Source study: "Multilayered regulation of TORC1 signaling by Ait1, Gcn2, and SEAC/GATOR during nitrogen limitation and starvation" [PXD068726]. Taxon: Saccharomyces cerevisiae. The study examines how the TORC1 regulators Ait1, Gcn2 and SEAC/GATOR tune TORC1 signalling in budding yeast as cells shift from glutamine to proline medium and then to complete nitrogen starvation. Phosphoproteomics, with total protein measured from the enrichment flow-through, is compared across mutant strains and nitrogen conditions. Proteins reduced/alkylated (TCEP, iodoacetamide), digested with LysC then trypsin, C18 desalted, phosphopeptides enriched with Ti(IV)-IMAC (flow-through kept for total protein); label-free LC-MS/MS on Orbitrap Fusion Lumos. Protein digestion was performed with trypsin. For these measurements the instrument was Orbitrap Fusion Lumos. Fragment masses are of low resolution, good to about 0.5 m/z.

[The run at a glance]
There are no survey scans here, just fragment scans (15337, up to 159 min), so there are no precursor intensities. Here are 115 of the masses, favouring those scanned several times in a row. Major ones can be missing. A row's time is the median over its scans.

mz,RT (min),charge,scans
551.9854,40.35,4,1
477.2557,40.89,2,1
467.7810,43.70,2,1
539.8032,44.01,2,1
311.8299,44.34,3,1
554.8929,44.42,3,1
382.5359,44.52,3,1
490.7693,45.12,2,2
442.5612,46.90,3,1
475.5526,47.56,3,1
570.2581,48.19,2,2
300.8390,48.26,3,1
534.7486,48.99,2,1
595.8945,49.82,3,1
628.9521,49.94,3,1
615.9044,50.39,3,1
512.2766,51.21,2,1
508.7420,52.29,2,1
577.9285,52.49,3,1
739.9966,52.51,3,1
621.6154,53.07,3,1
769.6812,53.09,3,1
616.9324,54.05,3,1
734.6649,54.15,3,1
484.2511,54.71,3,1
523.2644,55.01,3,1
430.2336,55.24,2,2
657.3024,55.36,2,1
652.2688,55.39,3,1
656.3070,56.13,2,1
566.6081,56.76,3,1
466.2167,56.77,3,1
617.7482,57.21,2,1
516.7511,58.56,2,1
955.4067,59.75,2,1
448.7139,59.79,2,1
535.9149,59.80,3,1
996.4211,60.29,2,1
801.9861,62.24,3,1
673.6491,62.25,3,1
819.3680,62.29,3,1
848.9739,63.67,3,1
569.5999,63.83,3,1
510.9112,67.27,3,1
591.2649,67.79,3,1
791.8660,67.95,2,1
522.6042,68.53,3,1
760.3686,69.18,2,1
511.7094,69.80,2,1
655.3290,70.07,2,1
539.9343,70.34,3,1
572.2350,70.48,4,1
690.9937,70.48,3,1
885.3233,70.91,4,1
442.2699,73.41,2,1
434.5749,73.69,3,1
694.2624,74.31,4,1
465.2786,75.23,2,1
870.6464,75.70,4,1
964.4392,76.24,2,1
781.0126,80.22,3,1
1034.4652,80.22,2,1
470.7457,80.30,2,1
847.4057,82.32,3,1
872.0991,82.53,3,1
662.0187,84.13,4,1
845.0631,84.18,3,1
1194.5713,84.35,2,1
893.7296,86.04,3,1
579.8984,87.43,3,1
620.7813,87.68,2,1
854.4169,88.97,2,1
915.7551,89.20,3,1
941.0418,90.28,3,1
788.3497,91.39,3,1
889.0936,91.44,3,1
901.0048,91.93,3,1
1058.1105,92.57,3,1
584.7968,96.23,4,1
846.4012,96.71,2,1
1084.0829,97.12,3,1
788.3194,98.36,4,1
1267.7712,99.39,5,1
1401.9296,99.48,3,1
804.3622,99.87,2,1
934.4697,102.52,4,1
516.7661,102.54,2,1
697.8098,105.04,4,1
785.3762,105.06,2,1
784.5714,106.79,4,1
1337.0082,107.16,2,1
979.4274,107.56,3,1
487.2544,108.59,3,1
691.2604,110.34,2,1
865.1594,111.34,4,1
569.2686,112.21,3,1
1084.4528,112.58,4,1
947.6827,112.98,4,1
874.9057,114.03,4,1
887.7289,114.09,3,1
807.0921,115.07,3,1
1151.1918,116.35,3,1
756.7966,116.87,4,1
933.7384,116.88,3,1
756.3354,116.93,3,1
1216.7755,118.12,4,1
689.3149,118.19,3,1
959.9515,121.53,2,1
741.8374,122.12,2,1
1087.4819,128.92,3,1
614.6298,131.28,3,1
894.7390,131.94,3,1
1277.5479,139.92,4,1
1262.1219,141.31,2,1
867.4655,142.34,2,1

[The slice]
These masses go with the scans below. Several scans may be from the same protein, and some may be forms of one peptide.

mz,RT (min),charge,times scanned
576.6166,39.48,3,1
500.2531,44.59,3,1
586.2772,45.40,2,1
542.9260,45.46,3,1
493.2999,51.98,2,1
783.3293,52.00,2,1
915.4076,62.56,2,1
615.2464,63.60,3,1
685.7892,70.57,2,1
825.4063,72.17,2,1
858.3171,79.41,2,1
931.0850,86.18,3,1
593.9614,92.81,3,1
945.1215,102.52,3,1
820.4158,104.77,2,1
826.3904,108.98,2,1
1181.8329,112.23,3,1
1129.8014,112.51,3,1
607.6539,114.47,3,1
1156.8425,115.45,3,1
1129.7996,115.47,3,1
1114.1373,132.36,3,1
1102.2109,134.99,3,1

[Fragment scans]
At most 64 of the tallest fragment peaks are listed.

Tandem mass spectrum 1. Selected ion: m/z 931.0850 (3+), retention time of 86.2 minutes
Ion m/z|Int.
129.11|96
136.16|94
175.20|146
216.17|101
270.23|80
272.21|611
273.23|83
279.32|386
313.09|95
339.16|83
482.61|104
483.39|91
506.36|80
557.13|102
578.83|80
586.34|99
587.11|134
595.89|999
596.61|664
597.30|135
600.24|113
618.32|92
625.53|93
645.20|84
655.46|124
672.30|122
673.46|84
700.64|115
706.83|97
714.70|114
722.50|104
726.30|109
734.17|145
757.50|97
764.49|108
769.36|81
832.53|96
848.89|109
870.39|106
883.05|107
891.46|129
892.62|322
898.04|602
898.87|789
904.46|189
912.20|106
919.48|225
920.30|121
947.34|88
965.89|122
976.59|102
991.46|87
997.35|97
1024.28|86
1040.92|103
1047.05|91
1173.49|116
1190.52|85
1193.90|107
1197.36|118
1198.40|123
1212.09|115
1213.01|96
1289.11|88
Proposed peptide: RLS[Phospho]FNSSNGLTNNDPEYEDREPR at M+1 - 35% or RLSFNS[Phospho]SNGLTNNDPEYEDREPR at M+1 - 30% or RLSFNSS[Phospho]NGLTNNDPEYEDREPR at M+1 - 20% or RLSFNSSNGLT[Phospho]NNDPEYEDREPR at M+1 - 5%
Too few site-determining ions to place the modification firmly.
Source protein: Membrane-anchored lipid-binding protein LAM4 (LAM4, P38800)
Ion assignments for the first candidate:
y9^2 595.89
y2 272.21
parent-98^3 898.04
y4^2 279.32
y1 175.20
y5 672.30
y9-17 1173.49
y21-98^2 1212.09
b5-98 600.24
a1 129.11
immonium Y 136.16
y18^2 1047.05
y9 1190.52
b3-98 339.16
b2 270.23
b10^2 578.83

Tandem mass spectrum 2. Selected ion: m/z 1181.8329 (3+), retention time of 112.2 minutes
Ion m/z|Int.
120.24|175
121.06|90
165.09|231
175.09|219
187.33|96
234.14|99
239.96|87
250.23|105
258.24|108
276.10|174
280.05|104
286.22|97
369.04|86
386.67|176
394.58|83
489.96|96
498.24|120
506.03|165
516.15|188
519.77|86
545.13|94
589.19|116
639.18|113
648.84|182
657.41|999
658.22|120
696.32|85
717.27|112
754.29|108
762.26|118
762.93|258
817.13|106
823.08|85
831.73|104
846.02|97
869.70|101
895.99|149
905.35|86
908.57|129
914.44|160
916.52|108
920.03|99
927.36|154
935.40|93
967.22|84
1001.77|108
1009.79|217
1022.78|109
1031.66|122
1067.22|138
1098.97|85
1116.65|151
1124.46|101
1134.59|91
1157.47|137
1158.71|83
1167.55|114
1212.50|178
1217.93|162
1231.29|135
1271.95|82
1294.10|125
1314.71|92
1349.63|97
Proposed peptide: FQDDEQNAGEDDNDIM[Oxidation]S[Phospho]PLPADEEAELQRR - 90%
Source protein: DNA replication licensing factor MCM3 (MCM3, P24279)
Ion assignments:
y11^2 657.41
y1 175.09
y6^2 386.67
b2 276.10
b4 506.03
b11-18 1231.29
y6-18 754.29
b17-18^2 1001.77
y14^2 846.02
y19-98^2 1098.97

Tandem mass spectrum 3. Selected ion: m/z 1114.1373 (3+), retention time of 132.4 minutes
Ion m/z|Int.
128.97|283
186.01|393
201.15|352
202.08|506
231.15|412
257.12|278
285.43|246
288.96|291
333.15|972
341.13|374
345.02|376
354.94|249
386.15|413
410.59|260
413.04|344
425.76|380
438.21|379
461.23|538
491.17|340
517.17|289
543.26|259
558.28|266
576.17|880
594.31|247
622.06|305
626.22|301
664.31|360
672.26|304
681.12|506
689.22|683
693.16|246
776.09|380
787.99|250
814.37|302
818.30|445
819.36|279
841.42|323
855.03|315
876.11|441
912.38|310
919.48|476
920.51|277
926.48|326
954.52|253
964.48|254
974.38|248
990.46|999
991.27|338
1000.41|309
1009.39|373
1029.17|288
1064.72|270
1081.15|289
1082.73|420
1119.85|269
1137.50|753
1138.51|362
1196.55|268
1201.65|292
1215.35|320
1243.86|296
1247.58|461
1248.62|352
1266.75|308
Proposed peptide: EVSNST[Phospho]VDADN[Deamidated]GASDFEAGQQFATELDQGEK - 80% or none of these - 20%
Source protein: High-affinity methionine permease (MUP1, P50276), if the peptide is right
Ion assignments:
y9 990.46
y3 333.15
y5 576.17
y10 1137.50
y6 689.22
y4 461.23
y8 919.48
y7 818.30
y4^2 231.15
y10 isotope 1138.51
a2 201.15
y9 isotope 991.27
y23^2 1215.35
b8 912.38
y18^2 or b10-98 1000.41
b8-98 814.37
b5 517.17
y1-18 128.97
y7 isotope 819.36
y8 isotope 920.51
y20^2 1064.72
y5-18 or b11-98^2 558.28
b19^2 974.38

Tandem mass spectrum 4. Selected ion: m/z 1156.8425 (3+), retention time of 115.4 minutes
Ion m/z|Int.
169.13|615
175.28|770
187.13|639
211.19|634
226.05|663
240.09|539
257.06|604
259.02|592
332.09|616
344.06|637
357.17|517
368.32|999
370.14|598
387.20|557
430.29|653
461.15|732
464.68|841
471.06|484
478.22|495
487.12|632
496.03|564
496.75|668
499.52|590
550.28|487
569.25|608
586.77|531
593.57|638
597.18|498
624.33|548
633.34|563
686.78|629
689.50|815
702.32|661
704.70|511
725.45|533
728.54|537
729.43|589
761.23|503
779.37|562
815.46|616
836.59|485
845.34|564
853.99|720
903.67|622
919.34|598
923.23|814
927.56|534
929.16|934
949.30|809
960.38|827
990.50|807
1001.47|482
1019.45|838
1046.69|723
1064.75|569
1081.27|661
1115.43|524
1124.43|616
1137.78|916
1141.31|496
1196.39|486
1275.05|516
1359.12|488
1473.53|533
Proposed peptide: KEVSNSTVDADNGAS[Phospho]DFEAGQQFATELDQGEK at M+1 - 60% or KEVSNS[Phospho]TVDADNGASDFEAGQQFATELDQGEK at M+1 - 10% or KEVS[Phospho]NSTVDADNGASDFEAGQQFATELDQGEK at M+1 - 10% or KEVSNST[Phospho]VDADNGASDFEAGQQFATELDQGEK at M+1 - 5% or none of these - 15%
Too few site-determining ions to place the modification firmly.
Source protein: High-affinity methionine permease (MUP1, P50276)
Ion assignments for the first candidate:
y10 1137.78
b9 or b19-98^2 960.38
y6 689.50
y9 990.50
y4 461.15
y8 919.34
b8 845.34
b3 357.17
b24^2 1275.05

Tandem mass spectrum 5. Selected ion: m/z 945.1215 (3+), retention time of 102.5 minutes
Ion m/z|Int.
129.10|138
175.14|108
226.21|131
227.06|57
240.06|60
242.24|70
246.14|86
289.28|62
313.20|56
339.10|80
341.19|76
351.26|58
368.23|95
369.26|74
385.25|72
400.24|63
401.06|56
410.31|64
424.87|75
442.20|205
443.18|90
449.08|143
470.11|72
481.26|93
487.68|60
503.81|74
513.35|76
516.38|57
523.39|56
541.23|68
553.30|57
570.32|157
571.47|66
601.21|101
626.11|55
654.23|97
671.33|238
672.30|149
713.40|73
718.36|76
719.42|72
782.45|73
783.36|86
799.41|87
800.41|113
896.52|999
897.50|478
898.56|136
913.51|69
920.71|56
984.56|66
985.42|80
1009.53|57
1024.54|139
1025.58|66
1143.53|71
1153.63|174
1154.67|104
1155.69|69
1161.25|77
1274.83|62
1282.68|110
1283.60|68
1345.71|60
Proposed peptide: AKEDDLQLADTAS[Phospho]IEEQPQTQGPIR - 55% or AKEDDLQLADT[Phospho]ASIEEQPQTQGPIR - 45%
Too few site-determining ions to place the modification firmly.
Source protein: Phosphatidylinositol 4-phosphate 5-kinase MSS4 (MSS4, P38994)
Ion assignments for the first candidate:
y8 896.52
y8 isotope 897.50
y6 671.33
y4 442.20
y10 1153.63
y5 570.32
y8^2 449.08
y9 1024.54
b7 800.41
y11 1282.68
y1 175.14
y10 isotope 1154.67
b11^2 601.21
y3-17 368.23
y7 799.41
b7-17 783.36
y3 385.25
b8 913.51
y11 isotope 1283.60
b5-18 541.23
y5 isotope 571.47
b9 984.56
y9 isotope 1025.58
y7^2 400.24
y5-17 553.30
b17-98^2 920.71

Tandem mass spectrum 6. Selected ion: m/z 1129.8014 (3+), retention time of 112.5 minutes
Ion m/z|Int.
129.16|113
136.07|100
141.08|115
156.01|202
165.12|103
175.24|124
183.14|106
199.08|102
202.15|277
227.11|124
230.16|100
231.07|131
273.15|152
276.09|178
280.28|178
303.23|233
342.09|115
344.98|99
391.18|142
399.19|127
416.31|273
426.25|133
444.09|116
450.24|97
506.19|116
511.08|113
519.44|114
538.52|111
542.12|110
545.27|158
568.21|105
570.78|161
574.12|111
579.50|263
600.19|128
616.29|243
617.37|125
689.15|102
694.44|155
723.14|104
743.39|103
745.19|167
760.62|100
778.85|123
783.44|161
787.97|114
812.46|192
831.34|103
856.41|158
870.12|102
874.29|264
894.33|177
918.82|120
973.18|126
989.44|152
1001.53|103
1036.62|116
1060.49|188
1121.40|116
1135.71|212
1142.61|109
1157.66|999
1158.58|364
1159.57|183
Relative to scan 2, the neutral mass is about 156.09 Da lighter. Recurring here: that scan's b2, b4 and y1. Shifted by that mass, divided by the ion's charge: scan 2's y11^2 to 579.50 (y10^2 here).
Proposed peptide: FQDDEQNAGEDDNDIM[Oxidation]S[Phospho]PLPADEEAELQR - 99%
Source protein: DNA replication licensing factor MCM3 (MCM3, P24279)
Ion assignments:
y10 1157.66
y10 isotope 1158.58
y3 416.31
y7 874.29
y10^2 579.50
y5 616.29
y2 303.23
y9 1060.49
b2 276.09
y4 545.27
y7-18 856.41
y8 989.44
y4^2 273.15
b3 391.18
y3-17 399.19
y5 isotope 617.37
y1 175.24
b4 506.19

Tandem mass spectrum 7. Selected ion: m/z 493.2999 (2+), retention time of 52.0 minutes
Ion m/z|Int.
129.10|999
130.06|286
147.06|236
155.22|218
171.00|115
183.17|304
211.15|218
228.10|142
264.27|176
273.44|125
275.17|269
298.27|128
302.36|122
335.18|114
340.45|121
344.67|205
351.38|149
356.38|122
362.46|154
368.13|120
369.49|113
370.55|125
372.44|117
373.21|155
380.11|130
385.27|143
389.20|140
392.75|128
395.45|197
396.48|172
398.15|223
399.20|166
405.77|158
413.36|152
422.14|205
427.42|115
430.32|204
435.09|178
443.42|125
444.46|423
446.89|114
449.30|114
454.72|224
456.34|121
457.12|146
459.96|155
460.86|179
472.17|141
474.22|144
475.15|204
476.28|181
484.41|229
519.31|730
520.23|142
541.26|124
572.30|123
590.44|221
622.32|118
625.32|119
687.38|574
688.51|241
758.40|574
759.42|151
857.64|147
Proposed peptide: KVAPAPFGAK - 99%
Source protein: Large ribosomal subunit protein eL8B (RPL8B, P29453) (or a close relative)
Ion assignments:
y1-18 129.10
y5 519.31
y7 687.38
y8 758.40
y3 275.17
y7 isotope 688.51
y1 147.06
parent-18^2 484.41
y6 590.44
b2-17 211.15
y4 422.14
y8 isotope 759.42
y5 isotope 520.23
b2 228.10
b5-18 449.30

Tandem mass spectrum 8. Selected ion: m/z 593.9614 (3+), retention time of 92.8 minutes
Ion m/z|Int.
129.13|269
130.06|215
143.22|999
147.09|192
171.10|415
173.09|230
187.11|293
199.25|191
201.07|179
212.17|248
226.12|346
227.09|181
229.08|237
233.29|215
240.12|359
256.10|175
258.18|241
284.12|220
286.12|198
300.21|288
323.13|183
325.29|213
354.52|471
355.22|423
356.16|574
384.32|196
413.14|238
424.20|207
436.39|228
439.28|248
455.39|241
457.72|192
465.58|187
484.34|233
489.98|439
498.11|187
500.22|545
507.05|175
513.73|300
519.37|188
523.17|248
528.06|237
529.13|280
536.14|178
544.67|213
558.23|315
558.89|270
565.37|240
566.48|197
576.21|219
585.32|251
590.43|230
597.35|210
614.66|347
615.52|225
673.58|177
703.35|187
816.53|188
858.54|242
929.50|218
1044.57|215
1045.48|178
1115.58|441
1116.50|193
Proposed peptide: AVTS[Phospho]IIADADENPQKK - 60% or AVT[Phospho]SIIADADENPQKK - 35%
Too few site-determining ions to place the modification firmly.
Source protein: Dehydrodolichyl diphosphate synthase complex subunit NUS1 (NUS1, Q12063)
Ion assignments for the first candidate:
a2 143.22
y4 500.22
y10 1115.58
b2 171.10
y5 or y11^2 614.66
y10^2 558.23
y1-18 129.13
y9^2 523.17
b4 439.28
y7 858.54
y2-17 258.18
b9-98^2 413.14
y8 929.50
y9 1044.57
y5-17 597.35
y10 isotope 1116.50
y1 147.09
b10^2 519.37
y8^2 465.58
y9 isotope 1045.48

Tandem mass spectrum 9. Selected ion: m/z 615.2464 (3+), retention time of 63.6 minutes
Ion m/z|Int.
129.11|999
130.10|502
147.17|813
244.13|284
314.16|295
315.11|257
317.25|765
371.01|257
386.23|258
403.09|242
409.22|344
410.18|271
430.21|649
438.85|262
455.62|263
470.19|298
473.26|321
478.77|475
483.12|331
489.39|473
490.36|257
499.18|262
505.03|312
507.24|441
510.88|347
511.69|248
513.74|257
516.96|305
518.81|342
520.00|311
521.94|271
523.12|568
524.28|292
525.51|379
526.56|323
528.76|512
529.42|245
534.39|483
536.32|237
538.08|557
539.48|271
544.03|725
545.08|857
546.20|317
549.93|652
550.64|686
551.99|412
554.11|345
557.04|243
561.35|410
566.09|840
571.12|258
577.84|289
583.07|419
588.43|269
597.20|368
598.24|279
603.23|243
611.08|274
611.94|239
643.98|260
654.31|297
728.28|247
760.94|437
Proposed peptide: KKTDDS[Phospho]DS[Phospho]DM[Oxidation]DIGIK - 90% or KKT[Phospho]DDSDS[Phospho]DM[Oxidation]DIGIK - 5%
Too few site-determining ions to place the modification firmly.
Source protein: Pre-rRNA-processing protein ESF1 (ESF1, Q06344)
Ion assignments for the first candidate:
y1-18 or b2^2 129.11
y9^2 or y5 545.08
y1 147.17
y3 317.25
y4 430.21
parent-98^3 583.07
b4 473.26
b8-98^2 470.19
b5 588.43
y8-98^2 438.85

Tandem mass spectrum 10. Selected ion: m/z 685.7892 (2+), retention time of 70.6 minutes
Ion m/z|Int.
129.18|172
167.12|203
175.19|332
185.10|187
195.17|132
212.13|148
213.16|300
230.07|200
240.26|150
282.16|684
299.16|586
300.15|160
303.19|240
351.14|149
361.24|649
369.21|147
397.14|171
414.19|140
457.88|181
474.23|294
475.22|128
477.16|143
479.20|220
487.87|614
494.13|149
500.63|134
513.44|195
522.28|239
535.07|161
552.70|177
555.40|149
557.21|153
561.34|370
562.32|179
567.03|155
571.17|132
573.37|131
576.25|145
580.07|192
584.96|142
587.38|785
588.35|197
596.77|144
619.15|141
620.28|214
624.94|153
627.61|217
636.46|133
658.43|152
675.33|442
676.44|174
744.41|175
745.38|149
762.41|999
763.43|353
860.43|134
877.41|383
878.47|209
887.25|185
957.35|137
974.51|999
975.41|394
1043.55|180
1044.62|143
Proposed peptide: NDS[Phospho]PDSNSISVR - 99%
Source protein: Protein TRI1 (TRI1, Q05024)
Ion assignments:
y9 974.51
y7 762.41
y3 361.24
y9^2 487.87
b3-98 299.16
y6 675.33
y9 isotope 975.41
y8 877.41
y5 561.34
y7 isotope 763.43
y1 175.19
y4 474.23
y8 isotope 878.47
b2 230.07
y10-98 1043.55
y5 isotope 562.32
y7-18 744.41
y6 isotope 676.44
b3 397.14
b4 494.13
b2-18 212.13
b4-17 477.16
y10-98 isotope 1044.62
y8-17 860.43
y4 isotope 475.22

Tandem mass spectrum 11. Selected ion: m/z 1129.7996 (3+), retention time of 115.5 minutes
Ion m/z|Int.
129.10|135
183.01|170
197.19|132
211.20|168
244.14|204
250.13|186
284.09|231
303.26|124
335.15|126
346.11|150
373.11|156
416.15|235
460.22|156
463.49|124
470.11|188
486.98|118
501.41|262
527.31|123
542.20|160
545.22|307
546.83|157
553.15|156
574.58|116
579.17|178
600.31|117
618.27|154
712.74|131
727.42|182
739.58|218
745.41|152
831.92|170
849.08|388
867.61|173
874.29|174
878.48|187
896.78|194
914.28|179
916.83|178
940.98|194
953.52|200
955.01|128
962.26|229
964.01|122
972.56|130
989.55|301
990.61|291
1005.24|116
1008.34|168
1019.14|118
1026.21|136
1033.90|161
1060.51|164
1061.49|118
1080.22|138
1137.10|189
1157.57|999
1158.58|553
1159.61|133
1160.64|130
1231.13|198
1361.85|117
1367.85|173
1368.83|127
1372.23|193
Same precursor as scan 6, but 3 min later. Shared peaks include scan 6's y2, y3, y4, y7, y8, y9 and y10.
Proposed peptide: FQDDEQNAGEDDNDIM[Oxidation]S[Phospho]PLPADEEAELQR - 90%
Source protein: DNA replication licensing factor MCM3 (MCM3, P24279)
Ion assignments:
y10 1157.57
y10 isotope 1158.58
y15-98^2 849.08
y4 545.22
y8 989.55
y3 416.15
y6-18 727.42
y7 874.29
y12 1367.85
y9 1060.51
b3-18 or y6^2 373.11
b5-17 618.27
y6 745.41
y12 isotope 1368.83
y2 303.26
y4-18 527.31
y9 isotope 1061.49
b9 1005.24

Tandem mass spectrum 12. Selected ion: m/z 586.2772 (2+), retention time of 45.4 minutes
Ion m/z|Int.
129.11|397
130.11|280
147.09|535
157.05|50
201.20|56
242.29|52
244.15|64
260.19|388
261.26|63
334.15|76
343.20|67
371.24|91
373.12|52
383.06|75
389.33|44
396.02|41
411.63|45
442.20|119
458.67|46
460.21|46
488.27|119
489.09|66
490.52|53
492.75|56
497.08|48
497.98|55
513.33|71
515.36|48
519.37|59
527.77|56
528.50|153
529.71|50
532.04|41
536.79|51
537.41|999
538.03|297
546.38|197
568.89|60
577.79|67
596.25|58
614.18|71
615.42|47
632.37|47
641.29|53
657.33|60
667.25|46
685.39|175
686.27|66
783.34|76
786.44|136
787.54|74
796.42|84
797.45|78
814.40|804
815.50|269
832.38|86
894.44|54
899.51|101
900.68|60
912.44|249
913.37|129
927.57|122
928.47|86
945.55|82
Proposed peptide: RSES[Phospho]ATAEIK - 95%
Source protein: Phosphatidylinositol 4-phosphate 5-kinase MSS4 (MSS4, P38994)
Ion assignments:
parent-98^2 537.41
b8-98 814.40
y1 147.09
a1 129.11
y2 260.19
b8-98 isotope 815.50
b8 912.44
b7-98 685.39
b8 isotope 913.37
b9-98 927.57
b4-98 442.20
y3-18 371.24
y8 928.47
b7 783.34
b5-98 513.33
b6-98 614.18
b7-98^2 343.20
b7-98 isotope 686.27
b2 244.15
b8-18 894.44
b3 373.12
y2-18 242.29
y6 632.37
y4 460.21
y3 389.33

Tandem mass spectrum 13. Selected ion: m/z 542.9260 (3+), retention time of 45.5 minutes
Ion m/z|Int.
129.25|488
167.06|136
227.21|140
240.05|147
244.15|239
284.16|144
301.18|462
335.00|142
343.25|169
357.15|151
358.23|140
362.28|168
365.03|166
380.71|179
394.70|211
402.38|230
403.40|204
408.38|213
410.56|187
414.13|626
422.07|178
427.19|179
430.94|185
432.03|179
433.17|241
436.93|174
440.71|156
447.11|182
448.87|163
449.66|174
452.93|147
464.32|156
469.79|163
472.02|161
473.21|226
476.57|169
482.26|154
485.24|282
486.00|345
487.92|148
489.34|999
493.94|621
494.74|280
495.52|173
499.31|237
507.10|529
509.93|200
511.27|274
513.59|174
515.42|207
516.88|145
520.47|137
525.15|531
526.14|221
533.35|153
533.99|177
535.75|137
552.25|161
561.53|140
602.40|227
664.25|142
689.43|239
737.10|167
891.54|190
Proposed peptide: KNDS[Phospho]PDSNSISVRK - 85% or KNDSPDS[Phospho]NSISVRK - 10%
Too few site-determining ions to place the modification firmly.
Source protein: Protein TRI1 (TRI1, Q05024)
Ion assignments for the first candidate:
y4 489.34
b4 525.15
b4-18 507.10
y6 689.43
y3 or y7^2 402.38
y5 602.40
b4 isotope 526.14
b4-98 427.19
b8^2 469.79
y10^2 552.25
b9-98^2 464.32

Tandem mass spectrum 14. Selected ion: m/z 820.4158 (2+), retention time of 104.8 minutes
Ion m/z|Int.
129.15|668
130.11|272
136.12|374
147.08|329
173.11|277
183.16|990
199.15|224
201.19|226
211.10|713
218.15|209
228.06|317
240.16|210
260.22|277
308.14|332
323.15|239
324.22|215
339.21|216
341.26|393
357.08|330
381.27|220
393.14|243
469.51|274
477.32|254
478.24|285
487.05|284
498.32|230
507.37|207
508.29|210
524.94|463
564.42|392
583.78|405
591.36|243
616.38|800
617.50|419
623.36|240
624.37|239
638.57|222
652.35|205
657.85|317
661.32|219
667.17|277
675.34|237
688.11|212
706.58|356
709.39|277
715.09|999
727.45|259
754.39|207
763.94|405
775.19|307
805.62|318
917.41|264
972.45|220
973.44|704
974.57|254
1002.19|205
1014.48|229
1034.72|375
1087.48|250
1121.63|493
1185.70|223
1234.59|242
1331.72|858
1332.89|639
Proposed peptide: LPPLSTQIS[Phospho]NQYAK - 95%
Source protein: Uncharacterized protein YOL036W (YOL036W, Q08206)
Ion assignments:
y13-98^2 or y12^2 715.09
a2 183.16
y12-98 1331.72
b2 211.10
y1-18 129.15
y12-98 isotope 1332.89
y10-98 1121.63
y13^2 763.94
immonium Y 136.12
b3 308.14
y1 147.08
y11^2 667.17
a7 709.39
a4 393.14
b6-18 591.36
y11-98 1234.59
y5 623.36
y8-17 1014.48
y2-17 201.19
y3 381.27
b5 508.29
y2 218.15
y8-18^2 507.37

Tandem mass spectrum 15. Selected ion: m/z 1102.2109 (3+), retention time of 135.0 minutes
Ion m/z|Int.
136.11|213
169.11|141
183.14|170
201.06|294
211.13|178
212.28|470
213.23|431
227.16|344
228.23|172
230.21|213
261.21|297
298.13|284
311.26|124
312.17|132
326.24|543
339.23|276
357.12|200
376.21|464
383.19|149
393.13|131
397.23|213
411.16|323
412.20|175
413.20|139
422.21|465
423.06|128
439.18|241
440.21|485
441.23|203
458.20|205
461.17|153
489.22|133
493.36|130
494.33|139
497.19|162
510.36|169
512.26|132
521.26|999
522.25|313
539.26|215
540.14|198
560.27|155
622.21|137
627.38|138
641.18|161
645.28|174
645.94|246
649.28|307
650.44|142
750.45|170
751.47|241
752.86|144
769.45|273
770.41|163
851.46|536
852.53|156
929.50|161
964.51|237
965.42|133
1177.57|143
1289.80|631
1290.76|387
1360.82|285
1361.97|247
Proposed peptide: EVQTVTWTLC[Carbamidomethyl]GT[Phospho]PDYIAPEVITTKPYNK - 45% or EVQTVTWTLC[Carbamidomethyl]GTPDY[Phospho]IAPEVITTKPYNK - 35% or EVQTVTWT[Phospho]LC[Carbamidomethyl]GTPDYIAPEVITTKPYNK - 5%
Too few site-determining ions to place the modification firmly.
Source protein: cAMP-dependent protein kinase type 2 (TPK2, P06245)
Ion assignments for the first candidate:
y4 521.26
y11 1289.80
y7 851.46
b4-18 440.21
y6^2 376.21
y11 isotope 1290.76
y4 isotope 522.25
y5 649.28
y2 261.21
a2 201.06
y12 1360.82
b3-18 339.23
y12 isotope 1361.97
y8 964.51
b5-18 539.26
immonium Y 136.11
b4 458.20
b3 357.12
b2-18 211.13
y6 750.45
y7 isotope 852.53
y5 isotope 650.44
y8 isotope 965.42

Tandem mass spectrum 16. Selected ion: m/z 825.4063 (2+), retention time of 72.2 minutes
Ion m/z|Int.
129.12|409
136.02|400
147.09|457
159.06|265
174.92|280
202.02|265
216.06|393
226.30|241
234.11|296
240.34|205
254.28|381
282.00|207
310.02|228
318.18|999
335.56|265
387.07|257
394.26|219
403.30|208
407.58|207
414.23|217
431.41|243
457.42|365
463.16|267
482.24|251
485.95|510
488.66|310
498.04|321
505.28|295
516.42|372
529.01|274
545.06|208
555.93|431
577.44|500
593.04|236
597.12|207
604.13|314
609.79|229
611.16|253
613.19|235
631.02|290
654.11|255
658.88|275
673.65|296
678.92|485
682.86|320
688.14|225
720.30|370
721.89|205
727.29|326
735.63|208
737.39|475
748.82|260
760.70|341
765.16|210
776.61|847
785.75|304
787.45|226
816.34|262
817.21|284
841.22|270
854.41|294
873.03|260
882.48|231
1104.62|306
Proposed peptide: RPLDEGS[Phospho]PAAAGLTSK - 98%
Source protein: U4/U6 snRNA-associated-splicing factor PRP24 (PRP24, P49960)
Ion assignments:
parent-98^2 776.61
b7-98 737.39
y1 147.09
a1 129.12
b2 254.28
b10-98^2 488.66
b12-98 1104.62
y2 234.11
y5 505.28
parent-18^2 816.34
b5 611.16
b4 482.24
a2 226.30

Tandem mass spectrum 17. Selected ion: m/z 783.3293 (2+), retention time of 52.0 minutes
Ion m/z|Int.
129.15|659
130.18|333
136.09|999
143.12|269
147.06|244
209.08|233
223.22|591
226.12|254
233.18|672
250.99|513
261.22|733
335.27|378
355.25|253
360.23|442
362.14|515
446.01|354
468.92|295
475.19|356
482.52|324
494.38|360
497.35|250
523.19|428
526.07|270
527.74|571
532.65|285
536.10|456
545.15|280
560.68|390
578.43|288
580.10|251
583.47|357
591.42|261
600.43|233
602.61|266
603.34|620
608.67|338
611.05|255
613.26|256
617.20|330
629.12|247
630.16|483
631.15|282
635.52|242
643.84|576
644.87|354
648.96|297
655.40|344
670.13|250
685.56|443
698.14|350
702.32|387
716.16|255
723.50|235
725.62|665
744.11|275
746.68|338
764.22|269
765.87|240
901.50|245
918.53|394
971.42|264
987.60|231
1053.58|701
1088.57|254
Proposed peptide: YSETS[Phospho]EADKDVNK - 80% or YSET[Phospho]SEADKDVNK - 15%
Too few site-determining ions to place the modification firmly.
Source protein: Pescadillo homolog (NOP7, P53261)
Ion assignments for the first candidate:
y2 261.22
b2-18 233.18
y1-18 129.15
y5 603.34
a2 223.22
b3-18 362.14
b2 250.99
b5-18 630.16
y3 360.23
y8 918.53
y9-98^2 494.38
y4 475.19
y10-98 1088.57
b9-98^2 497.35
y8-17 901.50
y1 147.06
y9-98 987.60

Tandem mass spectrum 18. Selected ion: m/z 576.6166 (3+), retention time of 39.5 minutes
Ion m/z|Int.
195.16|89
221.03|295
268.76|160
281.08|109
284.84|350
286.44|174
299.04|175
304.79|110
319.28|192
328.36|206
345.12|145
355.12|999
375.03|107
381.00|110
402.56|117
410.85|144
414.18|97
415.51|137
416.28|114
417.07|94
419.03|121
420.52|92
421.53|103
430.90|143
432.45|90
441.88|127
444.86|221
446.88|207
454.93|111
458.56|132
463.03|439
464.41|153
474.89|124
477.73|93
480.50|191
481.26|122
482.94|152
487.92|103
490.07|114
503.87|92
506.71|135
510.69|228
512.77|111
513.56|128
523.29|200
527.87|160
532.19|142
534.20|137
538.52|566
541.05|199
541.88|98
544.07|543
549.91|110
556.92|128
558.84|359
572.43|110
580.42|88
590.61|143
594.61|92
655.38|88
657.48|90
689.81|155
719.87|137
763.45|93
Proposed peptide: RSTASSVNATPSS[Phospho]ARR - 10% or RSTAS[Phospho]SVNATPSSARR - 10% or RSTASS[Phospho]VNATPSSARR - 5% or RSTASSVNAT[Phospho]PSSARR - 5% or none of these - 70%
Too few site-determining ions to place the modification firmly.
Source protein: DNA replication licensing factor MCM3 (MCM3, P24279), if the peptide is right
Ion assignments for the first candidate:
parent-98^3 544.07
y8^2 or y14-98^3 463.03
b12^2 580.42

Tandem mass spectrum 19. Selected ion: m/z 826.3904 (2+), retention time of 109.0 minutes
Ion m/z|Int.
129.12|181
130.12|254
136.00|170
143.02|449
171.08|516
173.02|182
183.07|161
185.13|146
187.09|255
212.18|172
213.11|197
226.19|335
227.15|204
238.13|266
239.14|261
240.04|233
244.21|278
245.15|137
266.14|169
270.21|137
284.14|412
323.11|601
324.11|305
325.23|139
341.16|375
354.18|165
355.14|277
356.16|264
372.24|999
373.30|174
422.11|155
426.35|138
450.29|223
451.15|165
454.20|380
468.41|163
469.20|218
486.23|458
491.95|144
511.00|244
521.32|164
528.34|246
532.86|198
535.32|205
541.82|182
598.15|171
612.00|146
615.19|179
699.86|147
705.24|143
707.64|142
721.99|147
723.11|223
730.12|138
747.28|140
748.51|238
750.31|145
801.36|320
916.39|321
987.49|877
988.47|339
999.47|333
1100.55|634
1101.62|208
Proposed peptide: AVTS[Phospho]IIADADENPQK - 60% or AVT[Phospho]SIIADADENPQK - 35%
Too few site-determining ions to place the modification firmly.
Source protein: Dehydrodolichyl diphosphate synthase complex subunit NUS1 (NUS1, Q12063)
Ion assignments for the first candidate:
y3 372.24
y9 987.49
y10 1100.55
b2 171.08
y4 486.23
a2 143.02
b5-98 454.20
b4-98 341.16
y9 isotope 988.47
y8 916.39
y7 801.36
a3 244.21
y3-17 355.14
y1-17 130.12
y4-17 469.20
y10 isotope 1101.62
y1-18 129.12
y5 615.19
y3 isotope 373.30
y3-18 354.18

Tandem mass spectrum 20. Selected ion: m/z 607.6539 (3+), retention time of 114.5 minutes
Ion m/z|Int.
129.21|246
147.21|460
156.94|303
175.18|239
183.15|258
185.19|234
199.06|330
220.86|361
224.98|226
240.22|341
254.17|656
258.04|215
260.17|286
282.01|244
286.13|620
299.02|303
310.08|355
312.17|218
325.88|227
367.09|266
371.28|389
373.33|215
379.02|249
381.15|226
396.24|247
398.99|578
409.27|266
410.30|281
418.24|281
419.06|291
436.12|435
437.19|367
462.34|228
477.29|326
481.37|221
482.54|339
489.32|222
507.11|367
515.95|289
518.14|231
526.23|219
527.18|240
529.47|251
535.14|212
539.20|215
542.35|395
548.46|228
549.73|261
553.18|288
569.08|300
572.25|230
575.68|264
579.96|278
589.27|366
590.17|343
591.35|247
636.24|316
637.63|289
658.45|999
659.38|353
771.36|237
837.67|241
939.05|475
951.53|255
Proposed peptide: RPLSAES[Phospho]NNIGDILLK at M+1 - 50% or RPLS[Phospho]AESNNIGDILLK at M+1 - 45%
Too few site-determining ions to place the modification firmly.
Source protein: Serine/threonine-protein kinase STE11 (STE11, P23561)
Ion assignments for the first candidate:
y6 658.45
b2 254.17
y1 147.21
y6 isotope 659.38
y2 260.17
b3 367.09
b9-98 951.53
a1 or y1-18 129.21
b15^2 837.67
y7 771.36
y3 373.33

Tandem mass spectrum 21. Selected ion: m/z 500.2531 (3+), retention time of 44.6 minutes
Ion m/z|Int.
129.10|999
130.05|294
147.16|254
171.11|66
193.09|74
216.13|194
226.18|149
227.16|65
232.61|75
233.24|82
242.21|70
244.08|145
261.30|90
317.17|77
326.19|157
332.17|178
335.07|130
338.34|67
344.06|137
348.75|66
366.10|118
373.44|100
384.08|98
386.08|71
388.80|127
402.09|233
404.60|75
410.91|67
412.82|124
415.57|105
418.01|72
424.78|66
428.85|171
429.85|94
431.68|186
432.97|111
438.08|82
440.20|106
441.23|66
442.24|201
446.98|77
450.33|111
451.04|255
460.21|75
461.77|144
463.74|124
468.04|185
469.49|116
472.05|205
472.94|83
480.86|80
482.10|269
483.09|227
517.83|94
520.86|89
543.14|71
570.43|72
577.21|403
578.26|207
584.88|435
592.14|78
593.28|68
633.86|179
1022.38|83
Proposed peptide: SKQDAS[Phospho]PKPYAVK - 99%
Source protein: Large ribosomal subunit protein eL8B (RPL8B, P29453) (or a close relative)
Ion assignments:
y1-18 129.10
y5 577.21
y1 147.16
y7^2 402.09
b4-17 442.24
b2 216.13
b3-18 326.19
b8^2 461.77
b3 344.06
y9^2 520.86
y3 317.17
b10-98^2 543.14
b7-98^2 348.75

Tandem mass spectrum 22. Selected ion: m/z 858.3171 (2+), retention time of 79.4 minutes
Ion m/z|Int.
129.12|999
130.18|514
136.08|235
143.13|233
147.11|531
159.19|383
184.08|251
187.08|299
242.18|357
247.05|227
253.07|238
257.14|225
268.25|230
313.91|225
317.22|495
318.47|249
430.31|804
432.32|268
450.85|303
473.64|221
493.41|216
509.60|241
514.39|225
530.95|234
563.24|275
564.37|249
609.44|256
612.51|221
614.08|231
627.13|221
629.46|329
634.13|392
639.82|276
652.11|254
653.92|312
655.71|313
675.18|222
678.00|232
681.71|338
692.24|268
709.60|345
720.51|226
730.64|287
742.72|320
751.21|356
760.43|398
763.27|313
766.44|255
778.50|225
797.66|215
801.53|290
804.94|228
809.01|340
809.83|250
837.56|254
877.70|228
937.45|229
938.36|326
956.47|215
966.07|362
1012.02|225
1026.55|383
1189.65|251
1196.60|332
Proposed peptide: KT[Phospho]DDSDS[Phospho]DM[Oxidation]DIGIK - 45% or KTDDS[Phospho]DS[Phospho]DM[Oxidation]DIGIK - 30% or KT[Phospho]DDS[Phospho]DSDM[Oxidation]DIGIK - 15%
Too few site-determining ions to place the modification firmly.
Source protein: Pre-rRNA-processing protein ESF1 (ESF1, Q06344)
Ion assignments for the first candidate:
y1-18 129.12
y4 430.31
y1 147.11
y3 317.22
y2-18 242.18
parent-98^2 809.01
y6 692.24
b5 627.13
y8-18 956.47

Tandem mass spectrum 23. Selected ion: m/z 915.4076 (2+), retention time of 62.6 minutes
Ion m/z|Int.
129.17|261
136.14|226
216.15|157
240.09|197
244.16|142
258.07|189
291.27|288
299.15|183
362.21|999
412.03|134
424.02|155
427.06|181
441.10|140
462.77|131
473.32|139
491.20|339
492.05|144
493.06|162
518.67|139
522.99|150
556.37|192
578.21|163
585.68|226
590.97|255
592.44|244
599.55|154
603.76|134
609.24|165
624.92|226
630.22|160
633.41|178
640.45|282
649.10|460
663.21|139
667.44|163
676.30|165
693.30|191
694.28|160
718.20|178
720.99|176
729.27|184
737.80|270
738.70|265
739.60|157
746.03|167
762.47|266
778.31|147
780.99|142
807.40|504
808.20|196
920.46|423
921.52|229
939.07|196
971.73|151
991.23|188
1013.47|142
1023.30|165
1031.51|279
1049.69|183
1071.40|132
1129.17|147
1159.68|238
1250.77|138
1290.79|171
Proposed peptide: SST[Phospho]PSNQQLNTTEAGSK - 50% or SSTPS[Phospho]NQQLNTTEAGSK - 20% or SS[Phospho]TPSNQQLNTTEAGSK - 15% or S[Phospho]STPSNQQLNTTEAGSK - 15%
Too few site-determining ions to place the modification firmly.
Source protein: Membrane-anchored lipid-binding protein LAM4 (LAM4, P38800)
Ion assignments for the first candidate:
y4 362.21
y8 807.40
y9 920.46
y5 491.20
y3 291.27
y10-17 1031.51
y1-18 129.17
y6 592.44
y9 isotope 921.52
b6-98 556.37
y7 693.30
b3-98 258.07
y12 1290.79
b9 1023.30
y7-17 676.30
y2-18 216.15
y5 isotope 492.05

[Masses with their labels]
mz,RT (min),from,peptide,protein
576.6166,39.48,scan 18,RSTASSVNATPSS[Phospho]ARR (only a guess),"MCM3, if the peptide is right"
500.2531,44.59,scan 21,SKQDAS[Phospho]PKPYAVK,RPL8B (or a close relative)
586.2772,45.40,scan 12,RSES[Phospho]ATAEIK,MSS4
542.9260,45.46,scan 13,KNDS[Phospho]PDSNSISVRK (site uncertain),TRI1
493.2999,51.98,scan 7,KVAPAPFGAK,RPL8B (or a close relative)
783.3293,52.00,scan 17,YSETS[Phospho]EADKDVNK (site uncertain),NOP7
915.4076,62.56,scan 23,SST[Phospho]PSNQQLNTTEAGSK (site uncertain),LAM4
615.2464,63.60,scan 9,KKTDDS[Phospho]DS[Phospho]DM[Oxidation]DIGIK (site uncertain),ESF1
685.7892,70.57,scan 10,NDS[Phospho]PDSNSISVR,TRI1
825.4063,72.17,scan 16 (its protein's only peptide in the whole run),RPLDEGS[Phospho]PAAAGLTSK,PRP24 (rests on one peptide)
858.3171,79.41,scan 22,KT[Phospho]DDSDS[Phospho]DM[Oxidation]DIGIK (site uncertain),ESF1
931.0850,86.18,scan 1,RLS[Phospho]FNSSNGLTNNDPEYEDREPR at M+1 (site uncertain),LAM4
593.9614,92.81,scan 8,AVTS[Phospho]IIADADENPQKK (site uncertain),NUS1
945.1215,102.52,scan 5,AKEDDLQLADTAS[Phospho]IEEQPQTQGPIR (site uncertain),MSS4
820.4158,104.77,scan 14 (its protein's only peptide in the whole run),LPPLSTQIS[Phospho]NQYAK,YOL036W (rests on one peptide)
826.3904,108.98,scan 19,AVTS[Phospho]IIADADENPQK (site uncertain),NUS1
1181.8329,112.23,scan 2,FQDDEQNAGEDDNDIM[Oxidation]S[Phospho]PLPADEEAELQRR,MCM3
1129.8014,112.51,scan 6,FQDDEQNAGEDDNDIM[Oxidation]S[Phospho]PLPADEEAELQR,MCM3
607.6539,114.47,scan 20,RPLSAES[Phospho]NNIGDILLK at M+1 (site uncertain),STE11
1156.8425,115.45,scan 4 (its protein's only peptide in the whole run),KEVSNSTVDADNGAS[Phospho]DFEAGQQFATELDQGEK at M+1 (site uncertain),MUP1 (rests on one peptide)
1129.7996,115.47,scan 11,FQDDEQNAGEDDNDIM[Oxidation]S[Phospho]PLPADEEAELQR,MCM3
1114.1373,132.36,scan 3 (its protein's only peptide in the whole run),EVSNST[Phospho]VDADN[Deamidated]GASDFEAGQQFATELDQGEK (uncertain),"MUP1, if the peptide is right (rests on one peptide)"
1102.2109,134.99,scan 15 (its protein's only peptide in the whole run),EVQTVTWTLC[Carbamidomethyl]GT[Phospho]PDYIAPEVITTKPYNK (site uncertain),TPK2 (rests on one peptide)

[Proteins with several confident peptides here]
- Scans 1 and 23: 2 peptides of Membrane-anchored lipid-binding protein LAM4 (LAM4, P38800). These scans cover residues 248-264 and 423-445 of its 1345 residues.
- Scans 2, 6 and 11: 2 peptides of DNA replication licensing factor MCM3 (MCM3, P24279). These scans cover residues 808-837 of its 971 residues. Scan 18 may belong here too.
- Scans 5 and 12: 2 peptides of Phosphatidylinositol 4-phosphate 5-kinase MSS4 (MSS4, P38994). These scans cover residues 338-347 and 649-673 of its 779 residues.
- Scans 7 and 21: 2 peptides of Large ribosomal subunit protein eL8B (RPL8B, P29453). These scans cover residues 6-15 and 121-133 of its 256 residues. Each could also come from a close relative.
- Scans 8 and 19: 2 peptides of Dehydrodolichyl diphosphate synthase complex subunit NUS1 (NUS1, Q12063). These scans cover residues 57-72 of its 375 residues.
- Scans 9 and 22: 2 peptides of Pre-rRNA-processing protein ESF1 (ESF1, Q06344). These scans cover residues 218-232 of its 628 residues.
- Scans 10 and 13: 2 peptides of Protein TRI1 (TRI1, Q05024). These scans cover residues 110-123 of its 226 residues.